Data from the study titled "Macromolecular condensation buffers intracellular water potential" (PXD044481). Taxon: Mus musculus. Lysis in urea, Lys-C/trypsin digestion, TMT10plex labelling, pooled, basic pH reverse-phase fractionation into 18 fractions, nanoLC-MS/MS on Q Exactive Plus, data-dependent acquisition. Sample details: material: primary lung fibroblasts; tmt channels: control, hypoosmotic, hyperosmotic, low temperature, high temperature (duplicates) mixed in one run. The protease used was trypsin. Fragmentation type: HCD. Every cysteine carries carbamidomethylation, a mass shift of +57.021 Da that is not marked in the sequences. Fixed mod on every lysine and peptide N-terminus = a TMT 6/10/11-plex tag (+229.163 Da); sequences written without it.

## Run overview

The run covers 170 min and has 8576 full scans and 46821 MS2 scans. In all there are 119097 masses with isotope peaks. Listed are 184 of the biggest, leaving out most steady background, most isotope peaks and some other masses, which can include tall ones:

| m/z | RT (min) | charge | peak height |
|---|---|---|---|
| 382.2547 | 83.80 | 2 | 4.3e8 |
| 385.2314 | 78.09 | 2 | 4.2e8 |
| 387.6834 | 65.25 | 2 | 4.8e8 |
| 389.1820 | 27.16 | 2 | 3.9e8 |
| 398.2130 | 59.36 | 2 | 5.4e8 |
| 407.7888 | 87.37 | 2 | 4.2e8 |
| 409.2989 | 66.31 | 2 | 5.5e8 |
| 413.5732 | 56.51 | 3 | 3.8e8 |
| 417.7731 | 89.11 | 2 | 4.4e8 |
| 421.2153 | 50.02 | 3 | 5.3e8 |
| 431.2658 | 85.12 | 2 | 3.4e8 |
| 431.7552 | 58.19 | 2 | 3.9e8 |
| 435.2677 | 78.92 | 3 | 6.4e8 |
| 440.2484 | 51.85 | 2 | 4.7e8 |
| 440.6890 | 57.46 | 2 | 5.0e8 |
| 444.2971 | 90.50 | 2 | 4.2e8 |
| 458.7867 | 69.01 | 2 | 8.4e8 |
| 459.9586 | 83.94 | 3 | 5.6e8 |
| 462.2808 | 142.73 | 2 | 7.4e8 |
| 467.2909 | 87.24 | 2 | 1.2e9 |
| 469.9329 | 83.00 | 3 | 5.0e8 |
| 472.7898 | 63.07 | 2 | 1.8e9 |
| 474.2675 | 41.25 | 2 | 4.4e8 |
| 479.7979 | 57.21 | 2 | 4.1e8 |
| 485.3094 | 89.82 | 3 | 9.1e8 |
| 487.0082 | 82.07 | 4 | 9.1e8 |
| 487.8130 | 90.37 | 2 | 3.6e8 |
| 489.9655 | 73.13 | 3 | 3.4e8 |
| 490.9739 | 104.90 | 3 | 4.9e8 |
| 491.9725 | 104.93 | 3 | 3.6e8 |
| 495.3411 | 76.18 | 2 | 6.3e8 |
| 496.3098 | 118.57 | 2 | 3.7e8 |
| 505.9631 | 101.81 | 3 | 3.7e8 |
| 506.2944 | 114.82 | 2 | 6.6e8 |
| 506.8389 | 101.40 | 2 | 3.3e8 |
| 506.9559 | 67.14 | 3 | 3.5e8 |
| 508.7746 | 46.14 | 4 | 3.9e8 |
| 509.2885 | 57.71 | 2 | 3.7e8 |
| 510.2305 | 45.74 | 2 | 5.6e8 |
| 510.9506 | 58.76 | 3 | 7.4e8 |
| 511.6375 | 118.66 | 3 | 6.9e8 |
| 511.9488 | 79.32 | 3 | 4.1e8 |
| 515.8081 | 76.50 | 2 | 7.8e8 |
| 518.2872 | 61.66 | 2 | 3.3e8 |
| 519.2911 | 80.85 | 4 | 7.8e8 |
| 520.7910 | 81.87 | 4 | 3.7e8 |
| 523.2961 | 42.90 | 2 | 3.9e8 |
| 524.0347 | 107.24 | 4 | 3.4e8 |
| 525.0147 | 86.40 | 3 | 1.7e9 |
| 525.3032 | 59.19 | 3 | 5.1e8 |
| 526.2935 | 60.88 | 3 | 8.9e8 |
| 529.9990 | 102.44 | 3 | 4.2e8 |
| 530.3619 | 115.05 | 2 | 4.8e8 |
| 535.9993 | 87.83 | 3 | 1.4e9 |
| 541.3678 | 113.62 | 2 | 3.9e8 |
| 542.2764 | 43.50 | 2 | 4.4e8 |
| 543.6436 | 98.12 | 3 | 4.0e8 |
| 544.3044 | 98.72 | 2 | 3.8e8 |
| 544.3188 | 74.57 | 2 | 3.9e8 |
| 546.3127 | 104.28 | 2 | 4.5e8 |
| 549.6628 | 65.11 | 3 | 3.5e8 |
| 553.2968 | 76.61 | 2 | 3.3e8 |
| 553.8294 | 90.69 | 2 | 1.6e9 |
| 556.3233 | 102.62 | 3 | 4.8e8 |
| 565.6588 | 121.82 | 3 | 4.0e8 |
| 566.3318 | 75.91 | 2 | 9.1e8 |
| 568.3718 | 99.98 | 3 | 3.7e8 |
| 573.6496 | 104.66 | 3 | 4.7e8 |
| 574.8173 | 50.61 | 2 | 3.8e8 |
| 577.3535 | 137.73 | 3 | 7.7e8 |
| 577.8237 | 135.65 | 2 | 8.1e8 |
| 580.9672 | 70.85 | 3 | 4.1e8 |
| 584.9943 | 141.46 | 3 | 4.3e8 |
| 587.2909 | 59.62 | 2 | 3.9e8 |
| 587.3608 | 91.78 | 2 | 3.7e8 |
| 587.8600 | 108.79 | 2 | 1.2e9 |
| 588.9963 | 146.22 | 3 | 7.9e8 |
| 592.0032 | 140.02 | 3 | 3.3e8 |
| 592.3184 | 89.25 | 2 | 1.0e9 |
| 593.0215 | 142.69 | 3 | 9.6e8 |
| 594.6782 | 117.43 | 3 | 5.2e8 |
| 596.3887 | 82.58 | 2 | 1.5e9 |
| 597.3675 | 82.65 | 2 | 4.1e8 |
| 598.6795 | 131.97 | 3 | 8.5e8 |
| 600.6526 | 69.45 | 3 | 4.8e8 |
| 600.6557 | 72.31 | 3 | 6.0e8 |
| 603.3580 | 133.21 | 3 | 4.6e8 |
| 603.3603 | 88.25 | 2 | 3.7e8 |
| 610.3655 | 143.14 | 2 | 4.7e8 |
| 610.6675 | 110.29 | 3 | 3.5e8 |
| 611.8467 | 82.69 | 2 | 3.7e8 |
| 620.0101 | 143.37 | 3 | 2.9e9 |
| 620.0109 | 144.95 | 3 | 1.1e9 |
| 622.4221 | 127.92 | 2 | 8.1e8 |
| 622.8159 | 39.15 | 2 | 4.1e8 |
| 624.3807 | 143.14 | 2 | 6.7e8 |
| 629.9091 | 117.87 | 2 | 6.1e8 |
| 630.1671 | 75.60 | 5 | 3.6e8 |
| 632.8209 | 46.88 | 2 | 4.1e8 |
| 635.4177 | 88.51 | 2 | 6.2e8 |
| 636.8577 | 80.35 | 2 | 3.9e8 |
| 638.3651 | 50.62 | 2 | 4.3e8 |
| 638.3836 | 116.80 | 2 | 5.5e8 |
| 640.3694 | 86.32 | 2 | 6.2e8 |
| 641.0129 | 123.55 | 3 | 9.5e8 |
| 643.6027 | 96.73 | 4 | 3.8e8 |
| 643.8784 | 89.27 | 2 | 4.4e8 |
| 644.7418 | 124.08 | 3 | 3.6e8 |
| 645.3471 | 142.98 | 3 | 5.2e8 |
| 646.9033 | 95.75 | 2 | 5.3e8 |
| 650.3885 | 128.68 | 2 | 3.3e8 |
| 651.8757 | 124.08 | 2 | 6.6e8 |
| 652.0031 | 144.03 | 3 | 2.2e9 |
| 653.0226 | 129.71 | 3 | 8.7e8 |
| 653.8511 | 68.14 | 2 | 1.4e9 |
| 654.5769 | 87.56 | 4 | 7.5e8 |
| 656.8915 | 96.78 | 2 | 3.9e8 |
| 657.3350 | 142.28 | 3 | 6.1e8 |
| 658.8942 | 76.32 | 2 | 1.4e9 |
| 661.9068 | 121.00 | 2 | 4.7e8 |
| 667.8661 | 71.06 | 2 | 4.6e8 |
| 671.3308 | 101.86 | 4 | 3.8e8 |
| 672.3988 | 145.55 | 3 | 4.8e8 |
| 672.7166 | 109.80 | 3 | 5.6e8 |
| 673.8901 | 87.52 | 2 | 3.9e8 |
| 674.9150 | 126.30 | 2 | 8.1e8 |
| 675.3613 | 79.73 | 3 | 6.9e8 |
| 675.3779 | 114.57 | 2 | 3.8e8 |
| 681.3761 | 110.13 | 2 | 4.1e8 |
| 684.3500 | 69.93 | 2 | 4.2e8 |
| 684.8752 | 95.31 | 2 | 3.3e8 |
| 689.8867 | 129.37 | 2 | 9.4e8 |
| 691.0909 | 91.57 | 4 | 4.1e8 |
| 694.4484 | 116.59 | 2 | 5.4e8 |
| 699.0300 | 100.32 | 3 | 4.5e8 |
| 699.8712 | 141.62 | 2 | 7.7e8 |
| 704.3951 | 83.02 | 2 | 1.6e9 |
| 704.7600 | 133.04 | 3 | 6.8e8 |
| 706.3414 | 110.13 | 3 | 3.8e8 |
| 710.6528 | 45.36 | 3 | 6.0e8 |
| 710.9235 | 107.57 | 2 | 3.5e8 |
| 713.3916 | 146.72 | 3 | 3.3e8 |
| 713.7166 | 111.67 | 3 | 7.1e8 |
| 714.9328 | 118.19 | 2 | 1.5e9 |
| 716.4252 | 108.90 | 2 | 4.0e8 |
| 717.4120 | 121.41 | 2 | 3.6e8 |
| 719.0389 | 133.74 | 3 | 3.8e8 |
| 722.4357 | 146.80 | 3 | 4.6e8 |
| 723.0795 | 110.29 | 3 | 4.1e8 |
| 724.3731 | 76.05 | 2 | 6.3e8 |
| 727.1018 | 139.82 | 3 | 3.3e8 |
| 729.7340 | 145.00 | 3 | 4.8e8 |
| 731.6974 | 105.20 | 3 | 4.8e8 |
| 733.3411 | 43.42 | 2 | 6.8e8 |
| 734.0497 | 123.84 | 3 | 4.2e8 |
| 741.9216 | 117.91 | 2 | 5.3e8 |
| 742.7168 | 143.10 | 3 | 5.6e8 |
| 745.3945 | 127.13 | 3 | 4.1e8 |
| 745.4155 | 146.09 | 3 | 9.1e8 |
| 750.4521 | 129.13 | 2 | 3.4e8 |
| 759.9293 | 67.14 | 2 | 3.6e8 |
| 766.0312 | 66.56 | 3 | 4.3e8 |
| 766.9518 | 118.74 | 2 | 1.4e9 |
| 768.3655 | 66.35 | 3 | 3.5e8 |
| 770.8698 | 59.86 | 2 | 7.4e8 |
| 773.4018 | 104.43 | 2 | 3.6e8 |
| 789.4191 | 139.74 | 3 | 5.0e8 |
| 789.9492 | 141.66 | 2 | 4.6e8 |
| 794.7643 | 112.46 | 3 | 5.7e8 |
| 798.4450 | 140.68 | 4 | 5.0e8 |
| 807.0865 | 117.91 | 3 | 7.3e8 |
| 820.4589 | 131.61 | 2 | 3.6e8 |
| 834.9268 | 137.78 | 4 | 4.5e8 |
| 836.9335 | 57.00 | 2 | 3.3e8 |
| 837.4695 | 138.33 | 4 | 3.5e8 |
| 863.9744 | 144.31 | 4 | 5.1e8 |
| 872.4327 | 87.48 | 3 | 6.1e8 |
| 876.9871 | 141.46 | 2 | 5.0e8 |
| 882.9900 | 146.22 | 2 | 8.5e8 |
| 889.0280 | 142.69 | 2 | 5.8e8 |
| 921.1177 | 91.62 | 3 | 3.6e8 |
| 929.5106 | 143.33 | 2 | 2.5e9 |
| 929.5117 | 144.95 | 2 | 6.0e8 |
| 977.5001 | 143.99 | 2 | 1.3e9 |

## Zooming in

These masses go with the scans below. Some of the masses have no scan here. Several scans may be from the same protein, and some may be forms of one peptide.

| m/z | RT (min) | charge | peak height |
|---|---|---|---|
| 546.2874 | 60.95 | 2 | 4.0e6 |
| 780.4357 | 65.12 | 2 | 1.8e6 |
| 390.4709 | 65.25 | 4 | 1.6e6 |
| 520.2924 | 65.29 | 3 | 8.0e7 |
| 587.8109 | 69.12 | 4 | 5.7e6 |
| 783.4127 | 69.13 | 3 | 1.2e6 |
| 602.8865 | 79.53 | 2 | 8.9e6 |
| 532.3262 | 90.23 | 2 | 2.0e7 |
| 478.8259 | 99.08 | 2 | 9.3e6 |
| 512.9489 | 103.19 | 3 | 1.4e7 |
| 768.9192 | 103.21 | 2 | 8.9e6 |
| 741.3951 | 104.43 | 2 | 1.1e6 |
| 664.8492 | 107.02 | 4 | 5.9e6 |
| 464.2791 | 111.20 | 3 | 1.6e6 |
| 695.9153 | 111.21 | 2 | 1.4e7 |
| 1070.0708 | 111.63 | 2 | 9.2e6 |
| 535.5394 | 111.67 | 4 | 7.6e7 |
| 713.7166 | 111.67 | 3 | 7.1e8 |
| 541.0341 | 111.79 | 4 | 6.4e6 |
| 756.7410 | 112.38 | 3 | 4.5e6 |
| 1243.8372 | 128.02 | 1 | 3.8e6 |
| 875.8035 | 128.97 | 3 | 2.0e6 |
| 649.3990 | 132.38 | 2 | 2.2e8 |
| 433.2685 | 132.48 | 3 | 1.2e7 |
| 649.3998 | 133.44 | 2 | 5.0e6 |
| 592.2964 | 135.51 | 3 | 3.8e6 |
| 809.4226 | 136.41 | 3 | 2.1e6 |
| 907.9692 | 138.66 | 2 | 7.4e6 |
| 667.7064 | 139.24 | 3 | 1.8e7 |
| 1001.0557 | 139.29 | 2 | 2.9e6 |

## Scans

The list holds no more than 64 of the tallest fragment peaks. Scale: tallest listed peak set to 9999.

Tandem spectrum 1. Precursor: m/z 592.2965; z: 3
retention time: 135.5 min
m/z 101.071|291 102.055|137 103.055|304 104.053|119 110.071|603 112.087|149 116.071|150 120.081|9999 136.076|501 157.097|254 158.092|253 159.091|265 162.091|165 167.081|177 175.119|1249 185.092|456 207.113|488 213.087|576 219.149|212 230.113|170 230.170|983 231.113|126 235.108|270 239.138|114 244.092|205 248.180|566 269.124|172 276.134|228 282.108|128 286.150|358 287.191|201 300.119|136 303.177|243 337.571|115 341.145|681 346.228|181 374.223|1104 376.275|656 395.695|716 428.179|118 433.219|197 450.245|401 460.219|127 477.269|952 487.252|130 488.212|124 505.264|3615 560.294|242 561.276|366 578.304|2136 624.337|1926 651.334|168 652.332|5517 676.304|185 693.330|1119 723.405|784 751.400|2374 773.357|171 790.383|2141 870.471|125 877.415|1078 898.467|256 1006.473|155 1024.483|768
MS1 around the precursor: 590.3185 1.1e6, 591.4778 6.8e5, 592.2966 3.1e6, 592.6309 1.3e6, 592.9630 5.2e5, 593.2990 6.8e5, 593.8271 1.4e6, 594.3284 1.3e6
Marked peaks:
  175.12 y1 +R
  303.18 y2 +Q
  450.25 y3 +F
  578.30 y4 +Q
  693.33 y5 +D
  790.38 y6 +P
  395.70 y6^2
  877.42 y7 +S
  1024.48 y8 +F
  287.19 b1 +G
  374.22 b2 +S
  505.26 b3 +M
  652.33 b4 +F
  751.40 b5 +V
  898.47 b6 +F
  158.09 y1-17
  286.15 y2-17
  433.22 y3-17
  560.29 y4-18
  561.28 y4-17
  676.30 y5-17
  773.36 y6-17
  1006.47 y8-18
  487.25 b3-18
  346.23 a2
  477.27 a3
  624.34 a4
  723.41 a5
  870.47 a6
  157.10 internal-SP-28
  167.08 internal-SP-18
  185.09 internal-SP
  207.11 internal-FS-28
  213.09 internal-PD
  235.11 internal-FS
  244.09 internal-DQ
  276.13 internal-QF
  282.11 internal-SPD-18
  300.12 internal-SPD
  341.15 internal-PDQ
  428.18 internal-SPDQ
  488.21 internal-PDQF
  101.07 imm Q
  104.05 imm M
  112.09 imm R-17
  120.08 imm F
  230.17 intact tag
Interpretation: GSMFVFSPDQFQR
Estimated confidence: almost certain
From: Protein-L-histidine N-pros-methyltransferase (Mettl9, Q9EPL4)

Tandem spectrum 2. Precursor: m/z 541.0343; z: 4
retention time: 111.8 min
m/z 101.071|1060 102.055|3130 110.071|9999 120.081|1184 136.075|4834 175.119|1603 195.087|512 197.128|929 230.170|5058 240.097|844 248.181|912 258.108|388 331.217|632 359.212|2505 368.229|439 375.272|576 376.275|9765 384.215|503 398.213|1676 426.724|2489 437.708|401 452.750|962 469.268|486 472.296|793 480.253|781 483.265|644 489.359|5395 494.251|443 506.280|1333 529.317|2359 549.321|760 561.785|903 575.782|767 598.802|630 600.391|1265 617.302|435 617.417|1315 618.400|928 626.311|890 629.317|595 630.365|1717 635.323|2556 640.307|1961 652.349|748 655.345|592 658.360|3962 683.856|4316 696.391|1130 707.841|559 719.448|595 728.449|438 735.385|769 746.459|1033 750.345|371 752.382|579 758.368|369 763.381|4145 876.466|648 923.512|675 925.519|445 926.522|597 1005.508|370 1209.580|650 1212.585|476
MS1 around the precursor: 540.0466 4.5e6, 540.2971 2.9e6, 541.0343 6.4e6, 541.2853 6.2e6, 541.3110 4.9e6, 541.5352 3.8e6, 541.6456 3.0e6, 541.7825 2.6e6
Marked peaks: none made
Interpretation: unassigned

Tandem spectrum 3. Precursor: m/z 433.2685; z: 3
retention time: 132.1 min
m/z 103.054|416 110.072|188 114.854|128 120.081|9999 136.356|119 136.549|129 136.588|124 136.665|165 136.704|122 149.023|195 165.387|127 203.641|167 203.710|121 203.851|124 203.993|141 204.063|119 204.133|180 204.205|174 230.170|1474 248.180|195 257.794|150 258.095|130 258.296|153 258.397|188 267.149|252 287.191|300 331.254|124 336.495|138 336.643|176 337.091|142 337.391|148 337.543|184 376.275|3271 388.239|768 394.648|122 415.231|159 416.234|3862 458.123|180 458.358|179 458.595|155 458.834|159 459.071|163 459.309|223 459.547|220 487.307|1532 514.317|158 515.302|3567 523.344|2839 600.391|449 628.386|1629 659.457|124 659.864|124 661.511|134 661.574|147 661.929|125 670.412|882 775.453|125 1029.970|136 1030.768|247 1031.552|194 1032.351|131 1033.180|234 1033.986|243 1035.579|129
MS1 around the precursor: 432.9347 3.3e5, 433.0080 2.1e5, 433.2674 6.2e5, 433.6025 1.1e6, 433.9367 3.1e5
Marked peaks:
  376.28 y1 +K
  523.34 y2 +F
  670.41 y3 +F
  287.19 b1 +G
  416.23 b2 +E
  515.30 b3 +V
  628.39 b4 +L
  775.45 b5 +F
  388.24 a2
  487.31 a3
  600.39 a4
  120.08 imm F
  230.17 intact tag
Interpretation: GEVLFFK
Estimated confidence: more likely than not
Competing matches: GEVIFFK [less likely]
Leucine and isoleucine cannot be told apart here.
From: Stromelysin-1 (Mmp3, P28862) (or a close relative)

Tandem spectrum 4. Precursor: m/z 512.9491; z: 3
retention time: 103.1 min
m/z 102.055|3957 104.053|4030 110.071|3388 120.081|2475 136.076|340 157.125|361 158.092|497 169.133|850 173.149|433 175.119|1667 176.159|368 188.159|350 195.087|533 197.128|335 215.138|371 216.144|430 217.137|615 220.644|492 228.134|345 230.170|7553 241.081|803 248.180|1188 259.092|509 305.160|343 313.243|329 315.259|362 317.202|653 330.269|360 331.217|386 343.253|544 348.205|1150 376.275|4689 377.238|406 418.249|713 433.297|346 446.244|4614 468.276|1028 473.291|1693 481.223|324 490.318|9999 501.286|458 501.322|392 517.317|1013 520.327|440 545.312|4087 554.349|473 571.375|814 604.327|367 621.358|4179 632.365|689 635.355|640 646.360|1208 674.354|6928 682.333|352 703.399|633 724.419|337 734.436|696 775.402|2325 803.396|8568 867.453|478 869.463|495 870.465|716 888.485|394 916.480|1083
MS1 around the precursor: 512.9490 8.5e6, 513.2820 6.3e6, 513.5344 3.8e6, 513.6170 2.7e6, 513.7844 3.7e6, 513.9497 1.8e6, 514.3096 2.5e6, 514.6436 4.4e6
Marked peaks:
  376.28 y1 +K
  490.32 y2 +N
  621.36 y3 +M
  734.44 y4 +L
  317.20 b1 +S
  446.24 b2 +E
  545.31 b3 +V
  674.35 b4 +E
  803.40 b5 +E
  916.48 b6 +L
  473.29 y2-17
  604.33 y3-17
  418.25 a2
  517.32 a3
  646.36 a4
  775.40 a5
  888.49 a6
  241.08 internal-EE-18
  259.09 internal-EE
  102.06 imm E
  104.05 imm M
  230.17 intact tag
Interpretation: SEVEELMNK
Estimated confidence: almost certain
From: Rho GTPase-activating protein 10 (Arhgap10, Q6Y5D8)

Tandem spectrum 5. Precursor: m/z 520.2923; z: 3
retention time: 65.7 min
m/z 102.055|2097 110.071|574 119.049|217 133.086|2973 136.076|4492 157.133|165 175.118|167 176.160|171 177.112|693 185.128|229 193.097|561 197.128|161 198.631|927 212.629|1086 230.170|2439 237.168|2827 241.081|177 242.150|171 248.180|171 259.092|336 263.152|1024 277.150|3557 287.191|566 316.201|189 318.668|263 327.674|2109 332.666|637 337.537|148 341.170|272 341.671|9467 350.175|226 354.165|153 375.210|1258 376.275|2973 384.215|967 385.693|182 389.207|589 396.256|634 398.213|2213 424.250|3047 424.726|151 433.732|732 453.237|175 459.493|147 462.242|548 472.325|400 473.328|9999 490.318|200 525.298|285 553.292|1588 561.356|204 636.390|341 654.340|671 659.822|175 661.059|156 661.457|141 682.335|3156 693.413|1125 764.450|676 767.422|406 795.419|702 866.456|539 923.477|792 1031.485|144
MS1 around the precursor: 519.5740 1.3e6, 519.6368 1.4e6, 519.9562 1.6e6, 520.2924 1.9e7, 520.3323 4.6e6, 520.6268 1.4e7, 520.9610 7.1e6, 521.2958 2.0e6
Marked peaks:
  376.28 y1 +K
  473.33 y2 +P
  237.17 y2^2
  636.39 y3 +Y
  693.41 y4 +G
  764.45 y5 +A
  287.19 b1 +G
  424.25 b2 +H
  212.63 b2^2
  553.29 b3 +E
  277.15 b3^2
  682.34 b4 +E
  341.67 b4^2
  795.42 b5 +L
  398.21 b5^2
  866.46 b6 +A
  433.73 b6^2
  923.48 b7 +G
  462.24 b7^2
  332.67 b4-18^2
  389.21 b5-18^2
  424.73 b6-18^2
  453.24 b7-18^2
  396.26 a2
  525.30 a3
  654.34 a4
  767.42 a5
  157.13 internal-LA-28
  185.13 internal-LA
  241.08 internal-EE-18
  242.15 internal-LAG
  259.09 internal-EE
  102.06 imm E
  110.07 imm H
  136.08 imm Y
  230.17 intact tag
Interpretation: GHEELAGYPK
Estimated confidence: almost certain
From: Stromelysin-1 (Mmp3, P28862)

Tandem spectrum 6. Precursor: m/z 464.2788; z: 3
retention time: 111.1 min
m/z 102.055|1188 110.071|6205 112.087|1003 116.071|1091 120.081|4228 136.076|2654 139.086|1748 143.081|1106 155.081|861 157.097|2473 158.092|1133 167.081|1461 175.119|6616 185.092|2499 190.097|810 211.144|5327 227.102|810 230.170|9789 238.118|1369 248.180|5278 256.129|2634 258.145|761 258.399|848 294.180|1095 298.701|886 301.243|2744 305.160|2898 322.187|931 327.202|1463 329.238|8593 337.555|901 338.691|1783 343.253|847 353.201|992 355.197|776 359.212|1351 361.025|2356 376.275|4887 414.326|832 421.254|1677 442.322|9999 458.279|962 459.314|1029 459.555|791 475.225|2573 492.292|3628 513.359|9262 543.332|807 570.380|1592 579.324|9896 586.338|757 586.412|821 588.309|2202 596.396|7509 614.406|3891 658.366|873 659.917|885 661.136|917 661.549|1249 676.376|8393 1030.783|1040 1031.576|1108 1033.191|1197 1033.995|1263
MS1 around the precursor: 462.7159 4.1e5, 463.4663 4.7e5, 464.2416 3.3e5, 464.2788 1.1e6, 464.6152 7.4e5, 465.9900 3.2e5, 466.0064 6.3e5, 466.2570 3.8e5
Marked peaks:
  175.12 y1 +R
  322.19 y2 +F
  421.25 y3 +V
  492.29 y4 +A
  579.32 y5 +S
  676.38 y6 +P
  338.69 y6^2
  329.24 b1 +V
  442.32 b2 +L
  513.36 b3 +A
  614.41 b4 +T
  158.09 y1-17
  305.16 y2-17
  658.37 y6-18
  596.40 b4-18
  301.24 a1
  414.33 a2
  586.41 a4
  458.28 precursor-18^3
  157.10 internal-PS-28
  167.08 internal-PS-18
  185.09 internal-PS
  238.12 internal-PSA-18
  256.13 internal-PSA
  258.15 internal-SAV
  355.20 internal-PSAV
  112.09 imm R-17
  120.08 imm F
  230.17 intact tag
Interpretation: VLATTPSAVFR
Estimated confidence: almost certain
From: Aladin (Aaas, P58742)

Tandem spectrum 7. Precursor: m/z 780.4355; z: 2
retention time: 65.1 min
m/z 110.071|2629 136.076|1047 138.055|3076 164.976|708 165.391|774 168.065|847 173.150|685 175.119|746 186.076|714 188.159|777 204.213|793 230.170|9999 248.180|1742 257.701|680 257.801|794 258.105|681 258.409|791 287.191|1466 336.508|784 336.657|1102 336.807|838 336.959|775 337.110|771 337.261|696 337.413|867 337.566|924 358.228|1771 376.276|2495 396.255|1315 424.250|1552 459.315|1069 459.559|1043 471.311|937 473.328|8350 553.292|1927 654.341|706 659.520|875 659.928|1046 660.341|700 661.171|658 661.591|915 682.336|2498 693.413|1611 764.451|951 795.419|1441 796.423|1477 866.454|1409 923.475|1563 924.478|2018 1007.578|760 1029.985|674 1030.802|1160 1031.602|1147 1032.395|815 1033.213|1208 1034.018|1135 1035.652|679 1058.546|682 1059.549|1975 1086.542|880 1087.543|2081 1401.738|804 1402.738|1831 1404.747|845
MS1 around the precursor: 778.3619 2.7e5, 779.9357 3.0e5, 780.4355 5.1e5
Marked peaks:
  376.28 y1 +K
  473.33 y2 +P
  693.41 y4 +GY
  764.45 y5 +A
  287.19 b1 +G
  424.25 b2 +H
  553.29 b3 +E
  682.34 b4 +E
  795.42 b5 +L
  866.45 b6 +A
  923.48 b7 +G
  1086.54 b8 +Y
  396.26 a2
  654.34 a4
  1058.55 a8
  110.07 imm H
  136.08 imm Y
  230.17 intact tag
  796.42 b5 M+1
  924.48 b7 M+1
  1059.55 a8 M+1
  1087.54 b8 M+1
Interpretation: GHEELAGYPK via the M+1 peak
Estimated confidence: almost certain
From: Stromelysin-1 (Mmp3, P28862)

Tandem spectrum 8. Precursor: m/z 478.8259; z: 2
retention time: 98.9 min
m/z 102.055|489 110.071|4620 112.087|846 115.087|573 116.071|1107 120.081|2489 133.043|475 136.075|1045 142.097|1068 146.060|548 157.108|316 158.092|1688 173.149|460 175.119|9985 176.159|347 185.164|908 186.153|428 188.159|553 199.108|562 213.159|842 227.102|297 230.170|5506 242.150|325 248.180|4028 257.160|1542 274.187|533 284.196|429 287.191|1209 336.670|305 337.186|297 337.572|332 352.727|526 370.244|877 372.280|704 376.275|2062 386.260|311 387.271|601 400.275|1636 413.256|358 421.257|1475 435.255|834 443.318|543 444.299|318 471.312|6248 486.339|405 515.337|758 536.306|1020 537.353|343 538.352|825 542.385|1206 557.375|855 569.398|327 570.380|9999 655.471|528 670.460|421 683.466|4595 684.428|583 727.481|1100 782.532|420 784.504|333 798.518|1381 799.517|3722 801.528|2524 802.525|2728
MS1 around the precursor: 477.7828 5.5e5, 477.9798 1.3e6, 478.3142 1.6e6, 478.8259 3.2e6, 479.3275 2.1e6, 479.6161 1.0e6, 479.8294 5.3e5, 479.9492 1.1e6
Marked peaks:
  175.12 y1 +R
  274.19 y2 +V
  387.27 y3 +L
  486.34 y4 +V
  557.38 y5 +A
  670.46 y6 +L
  287.19 b1 +G
  400.28 b2 +L
  471.31 b3 +A
  570.38 b4 +V
  683.47 b5 +L
  782.53 b6 +V
  157.11 y1-18
  158.09 y1-17
  257.16 y2-17
  370.24 y3-17
  372.28 a2
  443.32 a3
  542.39 a4
  655.47 a5
  185.16 internal-VL-28
  213.16 internal-VL
  284.20 internal-LAV
  112.09 imm R-17
  230.17 intact tag
Interpretation: GLAVLVR
Estimated confidence: more likely than not
Competing matches: GIAVLVR [less likely]
Leucine and isoleucine cannot be told apart here.
From: 4'-phosphopantetheine phosphatase (Pank4, Q80YV4)

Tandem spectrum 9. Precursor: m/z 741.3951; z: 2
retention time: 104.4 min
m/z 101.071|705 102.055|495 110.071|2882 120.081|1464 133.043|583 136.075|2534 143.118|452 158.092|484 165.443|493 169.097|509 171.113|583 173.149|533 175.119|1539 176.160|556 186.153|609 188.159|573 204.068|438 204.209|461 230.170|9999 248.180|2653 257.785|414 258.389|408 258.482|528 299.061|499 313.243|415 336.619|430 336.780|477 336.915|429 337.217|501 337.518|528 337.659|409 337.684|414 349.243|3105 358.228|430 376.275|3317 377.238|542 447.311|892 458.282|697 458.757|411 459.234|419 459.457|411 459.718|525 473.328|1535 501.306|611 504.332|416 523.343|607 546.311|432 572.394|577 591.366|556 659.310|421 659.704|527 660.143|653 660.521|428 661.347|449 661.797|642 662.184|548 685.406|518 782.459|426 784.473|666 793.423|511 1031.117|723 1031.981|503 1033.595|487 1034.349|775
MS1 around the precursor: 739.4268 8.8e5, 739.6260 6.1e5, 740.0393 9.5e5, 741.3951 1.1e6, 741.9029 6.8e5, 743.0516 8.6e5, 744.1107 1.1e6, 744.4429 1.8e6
Marked peaks: none made
Interpretation: unidentified

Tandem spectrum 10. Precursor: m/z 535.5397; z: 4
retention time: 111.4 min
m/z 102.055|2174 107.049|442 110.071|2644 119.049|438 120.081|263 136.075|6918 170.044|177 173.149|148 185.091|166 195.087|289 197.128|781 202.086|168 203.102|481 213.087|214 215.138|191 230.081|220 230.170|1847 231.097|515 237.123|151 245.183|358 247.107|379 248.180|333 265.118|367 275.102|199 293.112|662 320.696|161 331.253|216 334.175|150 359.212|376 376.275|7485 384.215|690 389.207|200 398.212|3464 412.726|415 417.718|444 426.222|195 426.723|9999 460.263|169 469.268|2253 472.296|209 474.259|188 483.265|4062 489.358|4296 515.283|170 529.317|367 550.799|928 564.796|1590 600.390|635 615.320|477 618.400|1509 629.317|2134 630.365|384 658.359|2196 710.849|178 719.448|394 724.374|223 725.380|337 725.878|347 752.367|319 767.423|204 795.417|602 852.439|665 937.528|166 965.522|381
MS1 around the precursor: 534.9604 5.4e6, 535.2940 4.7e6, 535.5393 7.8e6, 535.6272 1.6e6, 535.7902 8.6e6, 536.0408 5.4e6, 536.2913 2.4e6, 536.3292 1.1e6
Marked peaks:
  376.28 y1 +K
  489.36 y2 +L
  245.18 y2^2
  618.40 y3 +E
  719.45 y4 +T
  359.21 b1 +E
  472.30 b2 +L
  529.32 b3 +G
  658.36 b4 +E
  795.42 b5 +H
  398.21 b5^2
  852.44 b6 +G
  426.72 b6^2
  965.52 b7 +L
  483.27 b7^2
  564.80 b8^2 +Y
  629.32 b9^2 +E
  710.85 b10^2 +Y
  600.39 y3-18
  389.21 b5-18^2
  417.72 b6-18^2
  474.26 b7-18^2
  752.37 b11-18^2
  630.37 a4
  767.42 a5
  937.53 a7
  195.09 internal-HG
  203.10 internal-TE-28
  213.09 internal-TE-18
  231.10 internal-TE
  237.12 internal-YT-28
  247.11 internal-YT-18
  265.12 internal-YT
  275.10 internal-YE-18
  293.11 internal-YE
  334.18 internal-GLY
  102.06 imm E
  110.07 imm H
  136.08 imm Y
  230.17 intact tag
Interpretation: ELGEHGLYEYTELK
Estimated confidence: almost certain
From: Aldehyde dehydrogenase 1A1 (Aldh1a1, P24549) (or a close relative)

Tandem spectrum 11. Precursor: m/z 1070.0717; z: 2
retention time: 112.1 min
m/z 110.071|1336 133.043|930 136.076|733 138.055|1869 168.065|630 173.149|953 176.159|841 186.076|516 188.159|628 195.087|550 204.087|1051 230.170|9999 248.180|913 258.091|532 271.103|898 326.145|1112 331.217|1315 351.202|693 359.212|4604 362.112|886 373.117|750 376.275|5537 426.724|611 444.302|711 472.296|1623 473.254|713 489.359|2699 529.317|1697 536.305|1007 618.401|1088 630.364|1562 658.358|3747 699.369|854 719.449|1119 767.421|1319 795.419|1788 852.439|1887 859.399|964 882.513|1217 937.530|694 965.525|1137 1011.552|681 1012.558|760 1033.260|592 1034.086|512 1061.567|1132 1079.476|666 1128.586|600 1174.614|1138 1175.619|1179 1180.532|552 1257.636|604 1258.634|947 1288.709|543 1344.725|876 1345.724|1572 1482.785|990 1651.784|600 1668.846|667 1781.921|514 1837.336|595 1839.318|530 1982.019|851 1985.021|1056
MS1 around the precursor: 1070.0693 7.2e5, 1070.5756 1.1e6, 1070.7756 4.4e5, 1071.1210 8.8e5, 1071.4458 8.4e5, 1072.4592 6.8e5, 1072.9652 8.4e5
Same neutral mass as scan 10, in a different charge state. The peaks in common include scan 10's b4, b5, b6, b7, y1, y2, y3 and y4.
Marked peaks:
  376.28 y1 +K
  489.36 y2 +L
  618.40 y3 +E
  719.45 y4 +T
  882.51 y5 +Y
  1011.55 y6 +E
  1174.61 y7 +Y
  1344.73 y9 +GL
  359.21 b1 +E
  472.30 b2 +L
  529.32 b3 +G
  658.36 b4 +E
  795.42 b5 +H
  852.44 b6 +G
  965.53 b7 +L
  1128.59 b8 +Y
  1257.64 b9 +E
  331.22 a1
  444.30 a2
  630.36 a4
  767.42 a5
  937.53 a7
  1061.57 precursor-17^2
  195.09 internal-HG
  110.07 imm H
  136.08 imm Y
  230.17 intact tag
  1012.56 y6 M+1
  1175.62 y7 M+1
Interpretation: ELGEHGLYEYTELK
Estimated confidence: almost certain
From: Aldehyde dehydrogenase 1A1 (Aldh1a1, P24549) (or a close relative)

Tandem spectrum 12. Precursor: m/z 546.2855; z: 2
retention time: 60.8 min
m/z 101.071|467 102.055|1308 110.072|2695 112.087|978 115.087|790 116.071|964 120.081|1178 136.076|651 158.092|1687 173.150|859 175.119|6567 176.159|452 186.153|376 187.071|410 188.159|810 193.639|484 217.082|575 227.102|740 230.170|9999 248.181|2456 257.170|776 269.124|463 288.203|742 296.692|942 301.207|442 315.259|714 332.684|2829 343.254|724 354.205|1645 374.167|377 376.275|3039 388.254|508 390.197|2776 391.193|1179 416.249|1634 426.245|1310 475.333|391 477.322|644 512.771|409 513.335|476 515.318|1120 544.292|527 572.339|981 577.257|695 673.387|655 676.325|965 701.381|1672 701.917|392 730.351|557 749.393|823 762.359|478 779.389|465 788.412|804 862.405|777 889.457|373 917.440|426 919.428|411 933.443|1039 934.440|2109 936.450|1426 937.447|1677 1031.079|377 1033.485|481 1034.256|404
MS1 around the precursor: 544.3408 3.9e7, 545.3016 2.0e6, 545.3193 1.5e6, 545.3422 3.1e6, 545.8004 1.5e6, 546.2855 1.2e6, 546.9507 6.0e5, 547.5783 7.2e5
Marked peaks:
  175.12 y1 +R
  391.19 y3 +SE
  577.26 y5 +GE
  676.33 y6 +V
  416.25 b1 +W
  515.32 b2 +V
  572.34 b3 +G
  701.38 b4 +E
  788.41 b5 +S
  158.09 y1-17
  374.17 y3-17
  388.25 a1
  673.39 a4
  102.06 imm E
  112.09 imm R-17
  230.17 intact tag
Interpretation: WVGESER
Estimated confidence: almost certain
From: ATPase family AAA domain-containing protein 2 (Atad2, Q8CDM1)

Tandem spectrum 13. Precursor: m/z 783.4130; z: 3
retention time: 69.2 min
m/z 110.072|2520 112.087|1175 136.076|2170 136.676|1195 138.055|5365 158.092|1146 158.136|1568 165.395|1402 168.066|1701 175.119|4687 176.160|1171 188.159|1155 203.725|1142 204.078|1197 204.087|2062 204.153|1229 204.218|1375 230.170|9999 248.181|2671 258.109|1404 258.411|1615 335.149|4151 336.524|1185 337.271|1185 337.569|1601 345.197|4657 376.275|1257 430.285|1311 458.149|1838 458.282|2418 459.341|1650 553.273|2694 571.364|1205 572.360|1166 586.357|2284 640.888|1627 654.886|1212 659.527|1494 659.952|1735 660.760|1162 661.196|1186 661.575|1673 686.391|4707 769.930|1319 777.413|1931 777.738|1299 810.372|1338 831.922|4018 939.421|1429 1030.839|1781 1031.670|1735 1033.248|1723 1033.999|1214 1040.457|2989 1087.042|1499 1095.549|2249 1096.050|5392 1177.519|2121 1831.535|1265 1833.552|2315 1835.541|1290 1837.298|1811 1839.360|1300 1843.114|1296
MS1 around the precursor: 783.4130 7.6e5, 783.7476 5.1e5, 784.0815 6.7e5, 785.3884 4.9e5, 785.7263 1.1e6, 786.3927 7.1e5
Marked peaks:
  175.12 y1 +R
  553.27 y5
  810.37 y7 +QE
  939.42 y8 +E
  1040.46 y9 +T
  1177.52 y10 +H
  831.92 y12^2 +KQ
  345.20 b1 +D
  458.28 b2 +I
  571.36 b3 +I
  686.39 b4 +D
  586.36 b6^2 +KQ
  654.89 b7^2 +H
  769.93 b9^2 +TE
  158.09 y1-17
  430.29 a2
  777.41 precursor-18^3
  777.74 precursor-17^3
  110.07 imm H
  112.09 imm R-17
  136.08 imm Y
  230.17 intact tag
Interpretation: DIIDKQHTEQEASYGR
Estimated confidence: almost certain
From: Unconventional myosin-Id (Myo1d, Q5SYD0)

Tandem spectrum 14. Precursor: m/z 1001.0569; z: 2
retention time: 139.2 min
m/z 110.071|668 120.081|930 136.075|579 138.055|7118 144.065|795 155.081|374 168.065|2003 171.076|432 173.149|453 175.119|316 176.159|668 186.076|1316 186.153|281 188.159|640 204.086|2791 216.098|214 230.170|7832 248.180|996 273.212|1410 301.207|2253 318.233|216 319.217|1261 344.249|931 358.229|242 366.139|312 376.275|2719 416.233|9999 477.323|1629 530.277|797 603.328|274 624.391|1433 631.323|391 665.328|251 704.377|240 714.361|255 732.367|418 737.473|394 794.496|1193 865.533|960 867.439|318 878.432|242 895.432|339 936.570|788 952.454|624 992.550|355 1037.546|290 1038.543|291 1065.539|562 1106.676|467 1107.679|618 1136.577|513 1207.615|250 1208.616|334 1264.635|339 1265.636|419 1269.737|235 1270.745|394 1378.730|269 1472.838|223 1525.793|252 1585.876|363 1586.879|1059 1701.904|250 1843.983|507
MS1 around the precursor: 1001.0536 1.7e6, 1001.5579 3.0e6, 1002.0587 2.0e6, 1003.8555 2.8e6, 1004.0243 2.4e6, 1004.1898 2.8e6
Marked peaks:
  376.28 y1 +K
  477.32 y2 +T
  624.39 y3 +F
  737.47 y4 +L
  794.50 y5 +G
  865.53 y6 +A
  936.57 y7 +A
  1106.68 y9 +GL
  1269.74 y10 +Y
  1585.88 y13 +NTT
  301.21 b1 +A
  416.23 b2 +N(deam)
  530.28 b3 +N
  631.32 b4 +T
  732.37 b5 +T
  895.43 b6 +Y
  952.45 b7 +G
  1065.54 b8 +L
  1136.58 b9 +A
  1207.62 b10 +A
  1264.64 b11 +G
  714.36 b5-18
  273.21 a1
  603.33 a4
  704.38 a5
  867.44 a6
  1037.55 a8
  992.55 precursor-17^2
  216.10 internal-NT
  120.08 imm F
  136.08 imm Y
  230.17 intact tag
  1038.54 a8 M+1
  1107.68 y9 M+1
  1208.62 b10 M+1
  1265.64 b11 M+1
Interpretation: AN(deam)NTTYGLAAGLFTK
Estimated confidence: almost certain
From: Aldehyde dehydrogenase 1A1 (Aldh1a1, P24549)

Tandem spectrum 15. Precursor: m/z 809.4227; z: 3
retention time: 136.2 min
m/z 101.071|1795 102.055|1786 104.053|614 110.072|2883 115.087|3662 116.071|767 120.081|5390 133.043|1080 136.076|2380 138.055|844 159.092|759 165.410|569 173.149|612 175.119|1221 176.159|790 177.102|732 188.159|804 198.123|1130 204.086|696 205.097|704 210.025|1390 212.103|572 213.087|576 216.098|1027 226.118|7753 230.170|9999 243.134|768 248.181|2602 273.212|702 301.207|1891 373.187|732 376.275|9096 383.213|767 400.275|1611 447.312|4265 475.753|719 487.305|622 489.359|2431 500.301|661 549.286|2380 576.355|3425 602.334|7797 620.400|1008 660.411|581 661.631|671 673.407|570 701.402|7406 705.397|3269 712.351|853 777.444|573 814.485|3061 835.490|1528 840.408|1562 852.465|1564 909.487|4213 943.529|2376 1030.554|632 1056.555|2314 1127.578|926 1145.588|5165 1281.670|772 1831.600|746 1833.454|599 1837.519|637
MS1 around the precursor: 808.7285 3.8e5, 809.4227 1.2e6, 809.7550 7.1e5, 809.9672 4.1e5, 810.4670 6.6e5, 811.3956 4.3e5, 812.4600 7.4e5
Marked peaks:
  376.28 y1 +K
  447.31 y2 +A
  576.36 y3 +E
  705.40 y4 +E
  852.47 y5 +F
  909.49 y6 +G
  1056.56 y7 +F
  1281.67 y9 +PQ
  301.21 b1 +A
  400.28 b2 +V
  487.31 b3 +S
  602.33 b4 +D
  701.40 b5 +V
  814.49 b6 +L
  943.53 b7 +E
  1030.55 b8 +S
  1145.59 b9 +D
  1127.58 b9-18
  273.21 a1
  673.41 a5
  177.10 internal-FG-28
  198.12 internal-PQ-28
  205.10 internal-FG
  213.09 internal-DP
  226.12 internal-PQ
  243.13 internal-LE
  373.19 internal-PQF
  101.07 imm Q
  102.06 imm E
  120.08 imm F
  230.17 intact tag
Interpretation: AVSDVLESDPQFGFEEAK
Estimated confidence: almost certain
From: 4'-phosphopantetheine phosphatase (Pank4, Q80YV4)

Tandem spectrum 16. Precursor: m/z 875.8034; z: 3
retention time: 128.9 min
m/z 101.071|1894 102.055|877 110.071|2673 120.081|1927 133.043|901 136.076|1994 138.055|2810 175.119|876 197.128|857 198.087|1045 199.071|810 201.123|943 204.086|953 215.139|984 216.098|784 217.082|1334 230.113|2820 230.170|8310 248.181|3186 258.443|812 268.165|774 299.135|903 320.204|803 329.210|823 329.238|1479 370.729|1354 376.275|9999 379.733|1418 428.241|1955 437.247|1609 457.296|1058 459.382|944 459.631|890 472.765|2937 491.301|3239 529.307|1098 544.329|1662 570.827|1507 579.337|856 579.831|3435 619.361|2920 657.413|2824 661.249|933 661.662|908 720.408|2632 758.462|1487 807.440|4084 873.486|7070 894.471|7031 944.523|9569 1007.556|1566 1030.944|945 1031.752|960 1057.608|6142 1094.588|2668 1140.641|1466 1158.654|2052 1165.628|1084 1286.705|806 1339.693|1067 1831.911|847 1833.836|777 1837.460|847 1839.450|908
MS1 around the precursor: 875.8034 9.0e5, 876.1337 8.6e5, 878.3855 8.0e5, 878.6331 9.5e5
Marked peaks:
  376.28 y1 +K
  491.30 y2 +D
  619.36 y3 +Q
  720.41 y4 +T
  807.44 y5 +S
  894.47 y6 +S
  1007.56 y7 +L
  1094.59 y8 +S
  1165.63 y9 +A
  1339.69 y11 +SS
  329.24 b1 +V
  457.30 b2 +Q
  544.33 b3 +S
  657.41 b4 +L
  758.46 b5 +T
  873.49 b6 +D
  944.52 b7 +A
  1057.61 b8 +L
  1158.65 b9 +T
  1286.71 b10 +Q
  1140.64 b9-18
  197.13 internal-LT-18
  198.09 internal-QS-18
  199.07 internal-TD-18
  201.12 internal-SL
  215.14 internal-LT
  216.10 internal-QS
  217.08 internal-TD
  230.11 internal-TQ
  101.07 imm Q
  230.17 intact tag
Interpretation: VQSLTDALTQSSASLSSTQDK
Estimated confidence: almost certain
From: Rootletin (Crocc, Q8CJ40)

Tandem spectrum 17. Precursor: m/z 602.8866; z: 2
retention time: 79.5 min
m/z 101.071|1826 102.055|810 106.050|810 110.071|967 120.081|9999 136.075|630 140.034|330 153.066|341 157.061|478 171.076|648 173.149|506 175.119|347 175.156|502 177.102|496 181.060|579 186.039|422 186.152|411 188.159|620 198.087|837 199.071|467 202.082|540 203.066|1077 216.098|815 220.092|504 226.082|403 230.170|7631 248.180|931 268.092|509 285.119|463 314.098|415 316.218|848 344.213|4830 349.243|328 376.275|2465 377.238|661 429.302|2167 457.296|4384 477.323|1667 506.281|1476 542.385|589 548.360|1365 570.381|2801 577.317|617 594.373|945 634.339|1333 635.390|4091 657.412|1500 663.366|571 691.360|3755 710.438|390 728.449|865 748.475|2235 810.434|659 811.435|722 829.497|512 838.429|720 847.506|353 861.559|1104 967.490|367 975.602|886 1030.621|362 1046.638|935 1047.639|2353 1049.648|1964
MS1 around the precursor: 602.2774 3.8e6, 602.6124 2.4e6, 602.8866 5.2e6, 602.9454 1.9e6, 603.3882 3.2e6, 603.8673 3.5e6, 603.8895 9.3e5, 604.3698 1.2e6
Marked peaks:
  376.28 y1 +K
  477.32 y2 +T
  548.36 y3 +A
  635.39 y4 +S
  748.48 y5 +I
  861.56 y6 +L
  344.21 b1 +N
  457.30 b2 +L
  570.38 b3 +I
  657.41 b4 +S
  728.45 b5 +A
  829.50 b6 +T
  710.44 b5-18
  316.22 a1
  429.30 a2
  542.39 a3
  594.37 precursor-17^2
  230.17 intact tag
Interpretation: NLISATK
Estimated confidence: almost certain
From: Rho GTPase-activating protein 10 (Arhgap10, Q6Y5D8)

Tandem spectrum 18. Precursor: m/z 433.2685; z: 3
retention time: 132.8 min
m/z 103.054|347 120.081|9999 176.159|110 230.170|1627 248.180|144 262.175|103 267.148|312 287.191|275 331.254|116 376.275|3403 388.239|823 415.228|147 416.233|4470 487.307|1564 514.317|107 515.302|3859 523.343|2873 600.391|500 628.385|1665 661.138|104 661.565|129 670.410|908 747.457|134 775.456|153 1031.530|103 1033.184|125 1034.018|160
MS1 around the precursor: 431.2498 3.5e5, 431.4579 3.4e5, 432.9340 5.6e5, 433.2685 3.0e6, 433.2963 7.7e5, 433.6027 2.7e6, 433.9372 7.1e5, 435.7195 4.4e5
Marked peaks:
  376.28 y1 +K
  523.34 y2 +F
  262.18 y2^2
  670.41 y3 +F
  287.19 b1 +G
  416.23 b2 +E
  515.30 b3 +V
  628.39 b4 +L
  775.46 b5 +F
  388.24 a2
  487.31 a3
  600.39 a4
  747.46 a5
  120.08 imm F
  230.17 intact tag
Interpretation: GEVLFFK
Estimated confidence: more likely than not
Competing matches: GEVIFFK [less likely]
Leucine and isoleucine cannot be told apart here.
From: Stromelysin-1 (Mmp3, P28862) (or a close relative)

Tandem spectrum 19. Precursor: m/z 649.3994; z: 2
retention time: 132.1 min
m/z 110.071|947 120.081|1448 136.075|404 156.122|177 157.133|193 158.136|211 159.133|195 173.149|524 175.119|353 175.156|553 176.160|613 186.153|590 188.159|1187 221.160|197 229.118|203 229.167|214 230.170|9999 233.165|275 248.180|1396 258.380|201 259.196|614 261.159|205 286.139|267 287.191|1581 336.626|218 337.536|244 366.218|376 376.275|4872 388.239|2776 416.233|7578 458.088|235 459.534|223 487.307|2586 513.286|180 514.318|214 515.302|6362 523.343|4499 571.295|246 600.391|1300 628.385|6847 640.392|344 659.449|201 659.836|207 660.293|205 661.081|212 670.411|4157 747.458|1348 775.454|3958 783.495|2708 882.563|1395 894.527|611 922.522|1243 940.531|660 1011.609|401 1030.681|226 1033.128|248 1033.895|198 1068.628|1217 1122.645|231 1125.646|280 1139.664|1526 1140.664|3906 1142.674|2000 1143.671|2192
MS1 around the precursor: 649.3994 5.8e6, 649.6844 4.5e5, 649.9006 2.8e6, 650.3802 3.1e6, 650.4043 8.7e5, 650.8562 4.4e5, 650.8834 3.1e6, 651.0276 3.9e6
Marked peaks:
  376.28 y1 +K
  523.34 y2 +F
  670.41 y3 +F
  783.50 y4 +L
  882.56 y5 +V
  1011.61 y6 +E
  287.19 b1 +G
  416.23 b2 +E
  515.30 b3 +V
  628.39 b4 +L
  775.45 b5 +F
  922.52 b6 +F
  259.20 a1
  388.24 a2
  487.31 a3
  600.39 a4
  747.46 a5
  894.53 a6
  640.39 precursor-18^2
  229.12 internal-EV
  233.17 internal-LF-28
  261.16 internal-LF
  120.08 imm F
  230.17 intact tag
Interpretation: GEVLFFK
Estimated confidence: more likely than not
Competing matches: GEVIFFK [less likely]
Leucine and isoleucine cannot be told apart here.
From: Stromelysin-1 (Mmp3, P28862) (or a close relative)

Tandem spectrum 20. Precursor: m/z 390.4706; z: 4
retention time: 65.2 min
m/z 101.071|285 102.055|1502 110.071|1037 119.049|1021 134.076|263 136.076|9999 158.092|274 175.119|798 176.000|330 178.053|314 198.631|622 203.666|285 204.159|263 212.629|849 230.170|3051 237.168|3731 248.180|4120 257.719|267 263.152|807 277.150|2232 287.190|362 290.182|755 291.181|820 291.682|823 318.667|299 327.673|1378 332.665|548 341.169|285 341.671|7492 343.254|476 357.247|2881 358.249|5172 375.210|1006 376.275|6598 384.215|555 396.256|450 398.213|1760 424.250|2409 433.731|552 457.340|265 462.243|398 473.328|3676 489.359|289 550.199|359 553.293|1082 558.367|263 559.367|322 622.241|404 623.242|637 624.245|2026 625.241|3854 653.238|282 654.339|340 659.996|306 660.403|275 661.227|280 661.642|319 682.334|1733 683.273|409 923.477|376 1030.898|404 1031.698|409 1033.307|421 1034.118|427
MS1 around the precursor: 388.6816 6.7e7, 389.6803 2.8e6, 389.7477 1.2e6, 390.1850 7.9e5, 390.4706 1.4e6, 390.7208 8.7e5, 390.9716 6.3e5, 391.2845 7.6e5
Same neutral mass as scan 5, at another charge and at about the same time. Recurring here: scan 5's b4^2, b5^2, b6^2, b7, b7^2, y1, y2 and y2^2.
Marked peaks:
  376.28 y1 +K
  473.33 y2 +P
  237.17 y2^2
  287.19 b1 +G
  424.25 b2 +H
  212.63 b2^2
  553.29 b3 +E
  277.15 b3^2
  682.33 b4 +E
  341.67 b4^2
  398.21 b5^2 +L
  433.73 b6^2 +A
  923.48 b7 +G
  462.24 b7^2
  332.67 b4-18^2
  396.26 a2
  654.34 a4
  102.06 imm E
  110.07 imm H
  136.08 imm Y
  230.17 intact tag
Interpretation: GHEELAGYPK
Estimated confidence: almost certain
From: Stromelysin-1 (Mmp3, P28862)

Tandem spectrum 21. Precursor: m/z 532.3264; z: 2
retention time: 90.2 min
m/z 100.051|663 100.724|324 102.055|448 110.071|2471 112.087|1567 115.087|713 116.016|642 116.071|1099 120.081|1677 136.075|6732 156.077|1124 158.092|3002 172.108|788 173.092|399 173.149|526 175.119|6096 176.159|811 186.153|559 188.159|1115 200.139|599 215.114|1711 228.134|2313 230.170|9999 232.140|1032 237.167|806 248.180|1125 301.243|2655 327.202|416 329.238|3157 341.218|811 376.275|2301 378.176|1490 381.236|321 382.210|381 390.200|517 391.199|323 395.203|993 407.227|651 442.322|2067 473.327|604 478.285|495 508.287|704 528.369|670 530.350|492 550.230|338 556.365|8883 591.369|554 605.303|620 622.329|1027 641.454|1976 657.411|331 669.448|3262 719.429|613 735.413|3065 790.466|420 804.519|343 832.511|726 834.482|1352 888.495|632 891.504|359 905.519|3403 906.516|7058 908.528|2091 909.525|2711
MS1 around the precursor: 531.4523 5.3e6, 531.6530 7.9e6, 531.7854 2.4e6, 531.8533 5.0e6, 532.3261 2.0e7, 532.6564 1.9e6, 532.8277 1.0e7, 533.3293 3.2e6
Marked peaks:
  175.12 y1 +R
  232.14 y2 +G
  395.20 y3 +Y
  508.29 y4 +I
  622.33 y5 +N
  735.41 y6 +L
  329.24 b1 +V
  442.32 b2 +L
  556.37 b3 +N
  669.45 b4 +I
  832.51 b5 +Y
  158.09 y1-17
  215.11 y2-17
  378.18 y3-17
  605.30 y5-17
  301.24 a1
  528.37 a3
  641.45 a4
  804.52 a5
  200.14 internal-LN-28
  228.13 internal-LN
  341.22 internal-LNI
  391.20 internal-NIY
  112.09 imm R-17
  136.08 imm Y
  230.17 intact tag
Interpretation: VLNIYGR
Estimated confidence: almost certain
From: Unconventional myosin-Id (Myo1d, Q5SYD0)

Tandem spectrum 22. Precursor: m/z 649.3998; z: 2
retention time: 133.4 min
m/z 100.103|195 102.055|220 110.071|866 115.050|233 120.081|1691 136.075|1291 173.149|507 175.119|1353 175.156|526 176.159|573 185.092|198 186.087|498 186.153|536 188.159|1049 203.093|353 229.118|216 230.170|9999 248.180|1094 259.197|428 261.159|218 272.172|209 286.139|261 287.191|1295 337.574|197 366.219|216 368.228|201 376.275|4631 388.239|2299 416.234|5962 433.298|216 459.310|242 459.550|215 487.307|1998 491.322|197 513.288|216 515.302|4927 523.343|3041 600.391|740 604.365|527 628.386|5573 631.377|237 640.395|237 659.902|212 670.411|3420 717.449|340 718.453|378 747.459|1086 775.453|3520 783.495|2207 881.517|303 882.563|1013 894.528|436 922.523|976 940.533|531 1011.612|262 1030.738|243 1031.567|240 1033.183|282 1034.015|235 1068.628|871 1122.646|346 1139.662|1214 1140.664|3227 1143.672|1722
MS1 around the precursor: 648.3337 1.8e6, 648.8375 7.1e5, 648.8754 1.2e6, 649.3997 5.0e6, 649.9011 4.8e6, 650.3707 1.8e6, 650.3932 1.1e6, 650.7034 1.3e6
Marked peaks:
  376.28 y1 +K
  523.34 y2 +F
  670.41 y3 +F
  783.50 y4 +L
  882.56 y5 +V
  1011.61 y6 +E
  287.19 b1 +G
  416.23 b2 +E
  515.30 b3 +V
  628.39 b4 +L
  775.45 b5 +F
  922.52 b6 +F
  259.20 a1
  388.24 a2
  487.31 a3
  600.39 a4
  747.46 a5
  894.53 a6
  640.40 precursor-18^2
  229.12 internal-EV
  261.16 internal-LF
  102.06 imm E
  120.08 imm F
  230.17 intact tag
Interpretation: GEVLFFK
Estimated confidence: more likely than not
Competing matches: GEVIFFK [less likely]
Leucine and isoleucine cannot be told apart here.
From: Stromelysin-1 (Mmp3, P28862) (or a close relative)

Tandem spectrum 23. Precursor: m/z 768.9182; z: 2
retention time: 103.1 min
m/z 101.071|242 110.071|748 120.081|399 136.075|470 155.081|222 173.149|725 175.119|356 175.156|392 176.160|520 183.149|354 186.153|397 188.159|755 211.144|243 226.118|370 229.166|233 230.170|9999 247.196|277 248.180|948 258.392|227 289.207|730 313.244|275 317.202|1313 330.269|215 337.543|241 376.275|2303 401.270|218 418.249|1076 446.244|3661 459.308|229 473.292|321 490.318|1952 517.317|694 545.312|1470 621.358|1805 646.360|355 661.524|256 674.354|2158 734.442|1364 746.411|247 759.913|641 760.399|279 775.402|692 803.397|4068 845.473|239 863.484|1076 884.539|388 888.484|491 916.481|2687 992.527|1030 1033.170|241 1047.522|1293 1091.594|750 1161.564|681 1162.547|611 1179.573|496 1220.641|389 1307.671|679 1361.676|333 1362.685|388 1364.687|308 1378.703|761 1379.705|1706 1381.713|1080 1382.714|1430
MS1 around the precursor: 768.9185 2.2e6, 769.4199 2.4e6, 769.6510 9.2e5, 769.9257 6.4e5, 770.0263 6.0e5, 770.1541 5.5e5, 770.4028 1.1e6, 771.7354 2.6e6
The same neutral mass as scan 4, in a different charge state and at about the same time. Recurring here: that scan's b3, b4, b5, b6, y1, y2, y3 and y4.
Marked peaks:
  376.28 y1 +K
  490.32 y2 +N
  621.36 y3 +M
  734.44 y4 +L
  863.48 y5 +E
  992.53 y6 +E
  1091.59 y7 +V
  1220.64 y8 +E
  317.20 b1 +S
  446.24 b2 +E
  545.31 b3 +V
  674.35 b4 +E
  803.40 b5 +E
  916.48 b6 +L
  1047.52 b7 +M
  1161.56 b8 +N
  473.29 y2-17
  845.47 y5-18
  289.21 a1
  418.25 a2
  517.32 a3
  646.36 a4
  775.40 a5
  888.48 a6
  759.91 precursor-18^2
  760.40 precursor-17^2
  230.17 intact tag
Interpretation: SEVEELMNK
Estimated confidence: almost certain
From: Rho GTPase-activating protein 10 (Arhgap10, Q6Y5D8)

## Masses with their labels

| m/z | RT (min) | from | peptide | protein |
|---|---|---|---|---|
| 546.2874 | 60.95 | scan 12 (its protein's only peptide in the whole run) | WVGESER | Atad2 (rests on one peptide) |
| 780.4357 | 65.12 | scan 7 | GHEELAGYPK via the M+1 peak | Mmp3 |
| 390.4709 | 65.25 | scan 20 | GHEELAGYPK | Mmp3 |
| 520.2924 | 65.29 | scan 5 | GHEELAGYPK | Mmp3 |
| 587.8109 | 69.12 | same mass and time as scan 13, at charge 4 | DIIDKQHTEQEASYGR | Myo1d |
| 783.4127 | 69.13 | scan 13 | DIIDKQHTEQEASYGR | Myo1d |
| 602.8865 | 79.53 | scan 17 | NLISATK | Arhgap10 |
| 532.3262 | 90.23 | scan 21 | VLNIYGR | Myo1d |
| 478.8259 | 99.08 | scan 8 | GLAVLVR (I or L uncertain) | Pank4 |
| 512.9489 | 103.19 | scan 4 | SEVEELMNK | Arhgap10 |
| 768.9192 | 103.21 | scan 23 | SEVEELMNK | Arhgap10 |
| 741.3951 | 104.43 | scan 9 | unknown | - |
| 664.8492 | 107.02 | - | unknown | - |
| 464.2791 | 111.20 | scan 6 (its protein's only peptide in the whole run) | VLATTPSAVFR | Aaas (rests on one peptide) |
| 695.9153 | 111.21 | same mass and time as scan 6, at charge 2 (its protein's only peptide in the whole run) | VLATTPSAVFR | Aaas (rests on one peptide) |
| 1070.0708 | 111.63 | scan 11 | ELGEHGLYEYTELK | Aldh1a1 (or a close relative) |
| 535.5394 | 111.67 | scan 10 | ELGEHGLYEYTELK | Aldh1a1 (or a close relative) |
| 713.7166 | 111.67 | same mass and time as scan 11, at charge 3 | ELGEHGLYEYTELK | Aldh1a1 (or a close relative) |
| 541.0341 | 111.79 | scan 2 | unknown | - |
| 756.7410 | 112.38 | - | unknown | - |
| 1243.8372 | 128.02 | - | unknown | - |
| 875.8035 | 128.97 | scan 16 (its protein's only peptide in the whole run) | VQSLTDALTQSSASLSSTQDK | Crocc (rests on one peptide) |
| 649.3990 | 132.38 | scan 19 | GEVLFFK (I or L uncertain) | Mmp3 (or a close relative) |
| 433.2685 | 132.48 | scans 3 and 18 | GEVLFFK (I or L uncertain) | Mmp3 (or a close relative) |
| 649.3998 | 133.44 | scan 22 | GEVLFFK (I or L uncertain) | Mmp3 (or a close relative) |
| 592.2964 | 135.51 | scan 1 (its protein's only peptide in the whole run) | GSMFVFSPDQFQR | Mettl9 (rests on one peptide) |
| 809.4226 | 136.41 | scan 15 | AVSDVLESDPQFGFEEAK | Pank4 |
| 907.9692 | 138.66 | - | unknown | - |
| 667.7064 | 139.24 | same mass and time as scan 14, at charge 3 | AN(deam)NTTYGLAAGLFTK | Aldh1a1 |
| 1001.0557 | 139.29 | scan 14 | AN(deam)NTTYGLAAGLFTK | Aldh1a1 |

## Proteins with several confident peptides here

- Scans 3, 5, 7, 18, 19, 20 and 22: 2 peptides of Stromelysin-1 (Mmp3, P28862). These scans cover residues 304-310 and 365-374 of its 477 residues. 1 of the peptides could also come from a close relative.
- Scans 4, 17 and 23: 2 peptides of Rho GTPase-activating protein 10 (Arhgap10, Q6Y5D8). These scans cover residues 45-51 and 244-252 of its 786 residues.
- Scans 8 and 15: 2 peptides of 4'-phosphopantetheine phosphatase (Pank4, Q80YV4). These scans cover residues 573-590 and 755-761 of its 820 residues.
- Scans 10, 11 and 14: 2 peptides of Aldehyde dehydrogenase 1A1 (Aldh1a1, P24549). These scans cover residues 421-435 and 477-490 of its 501 residues. 1 of the peptides could also come from a close relative.
- Scans 13 and 21: 2 peptides of Unconventional myosin-Id (Myo1d, Q5SYD0). These scans cover residues 54-60 and 325-340 of its 1006 residues.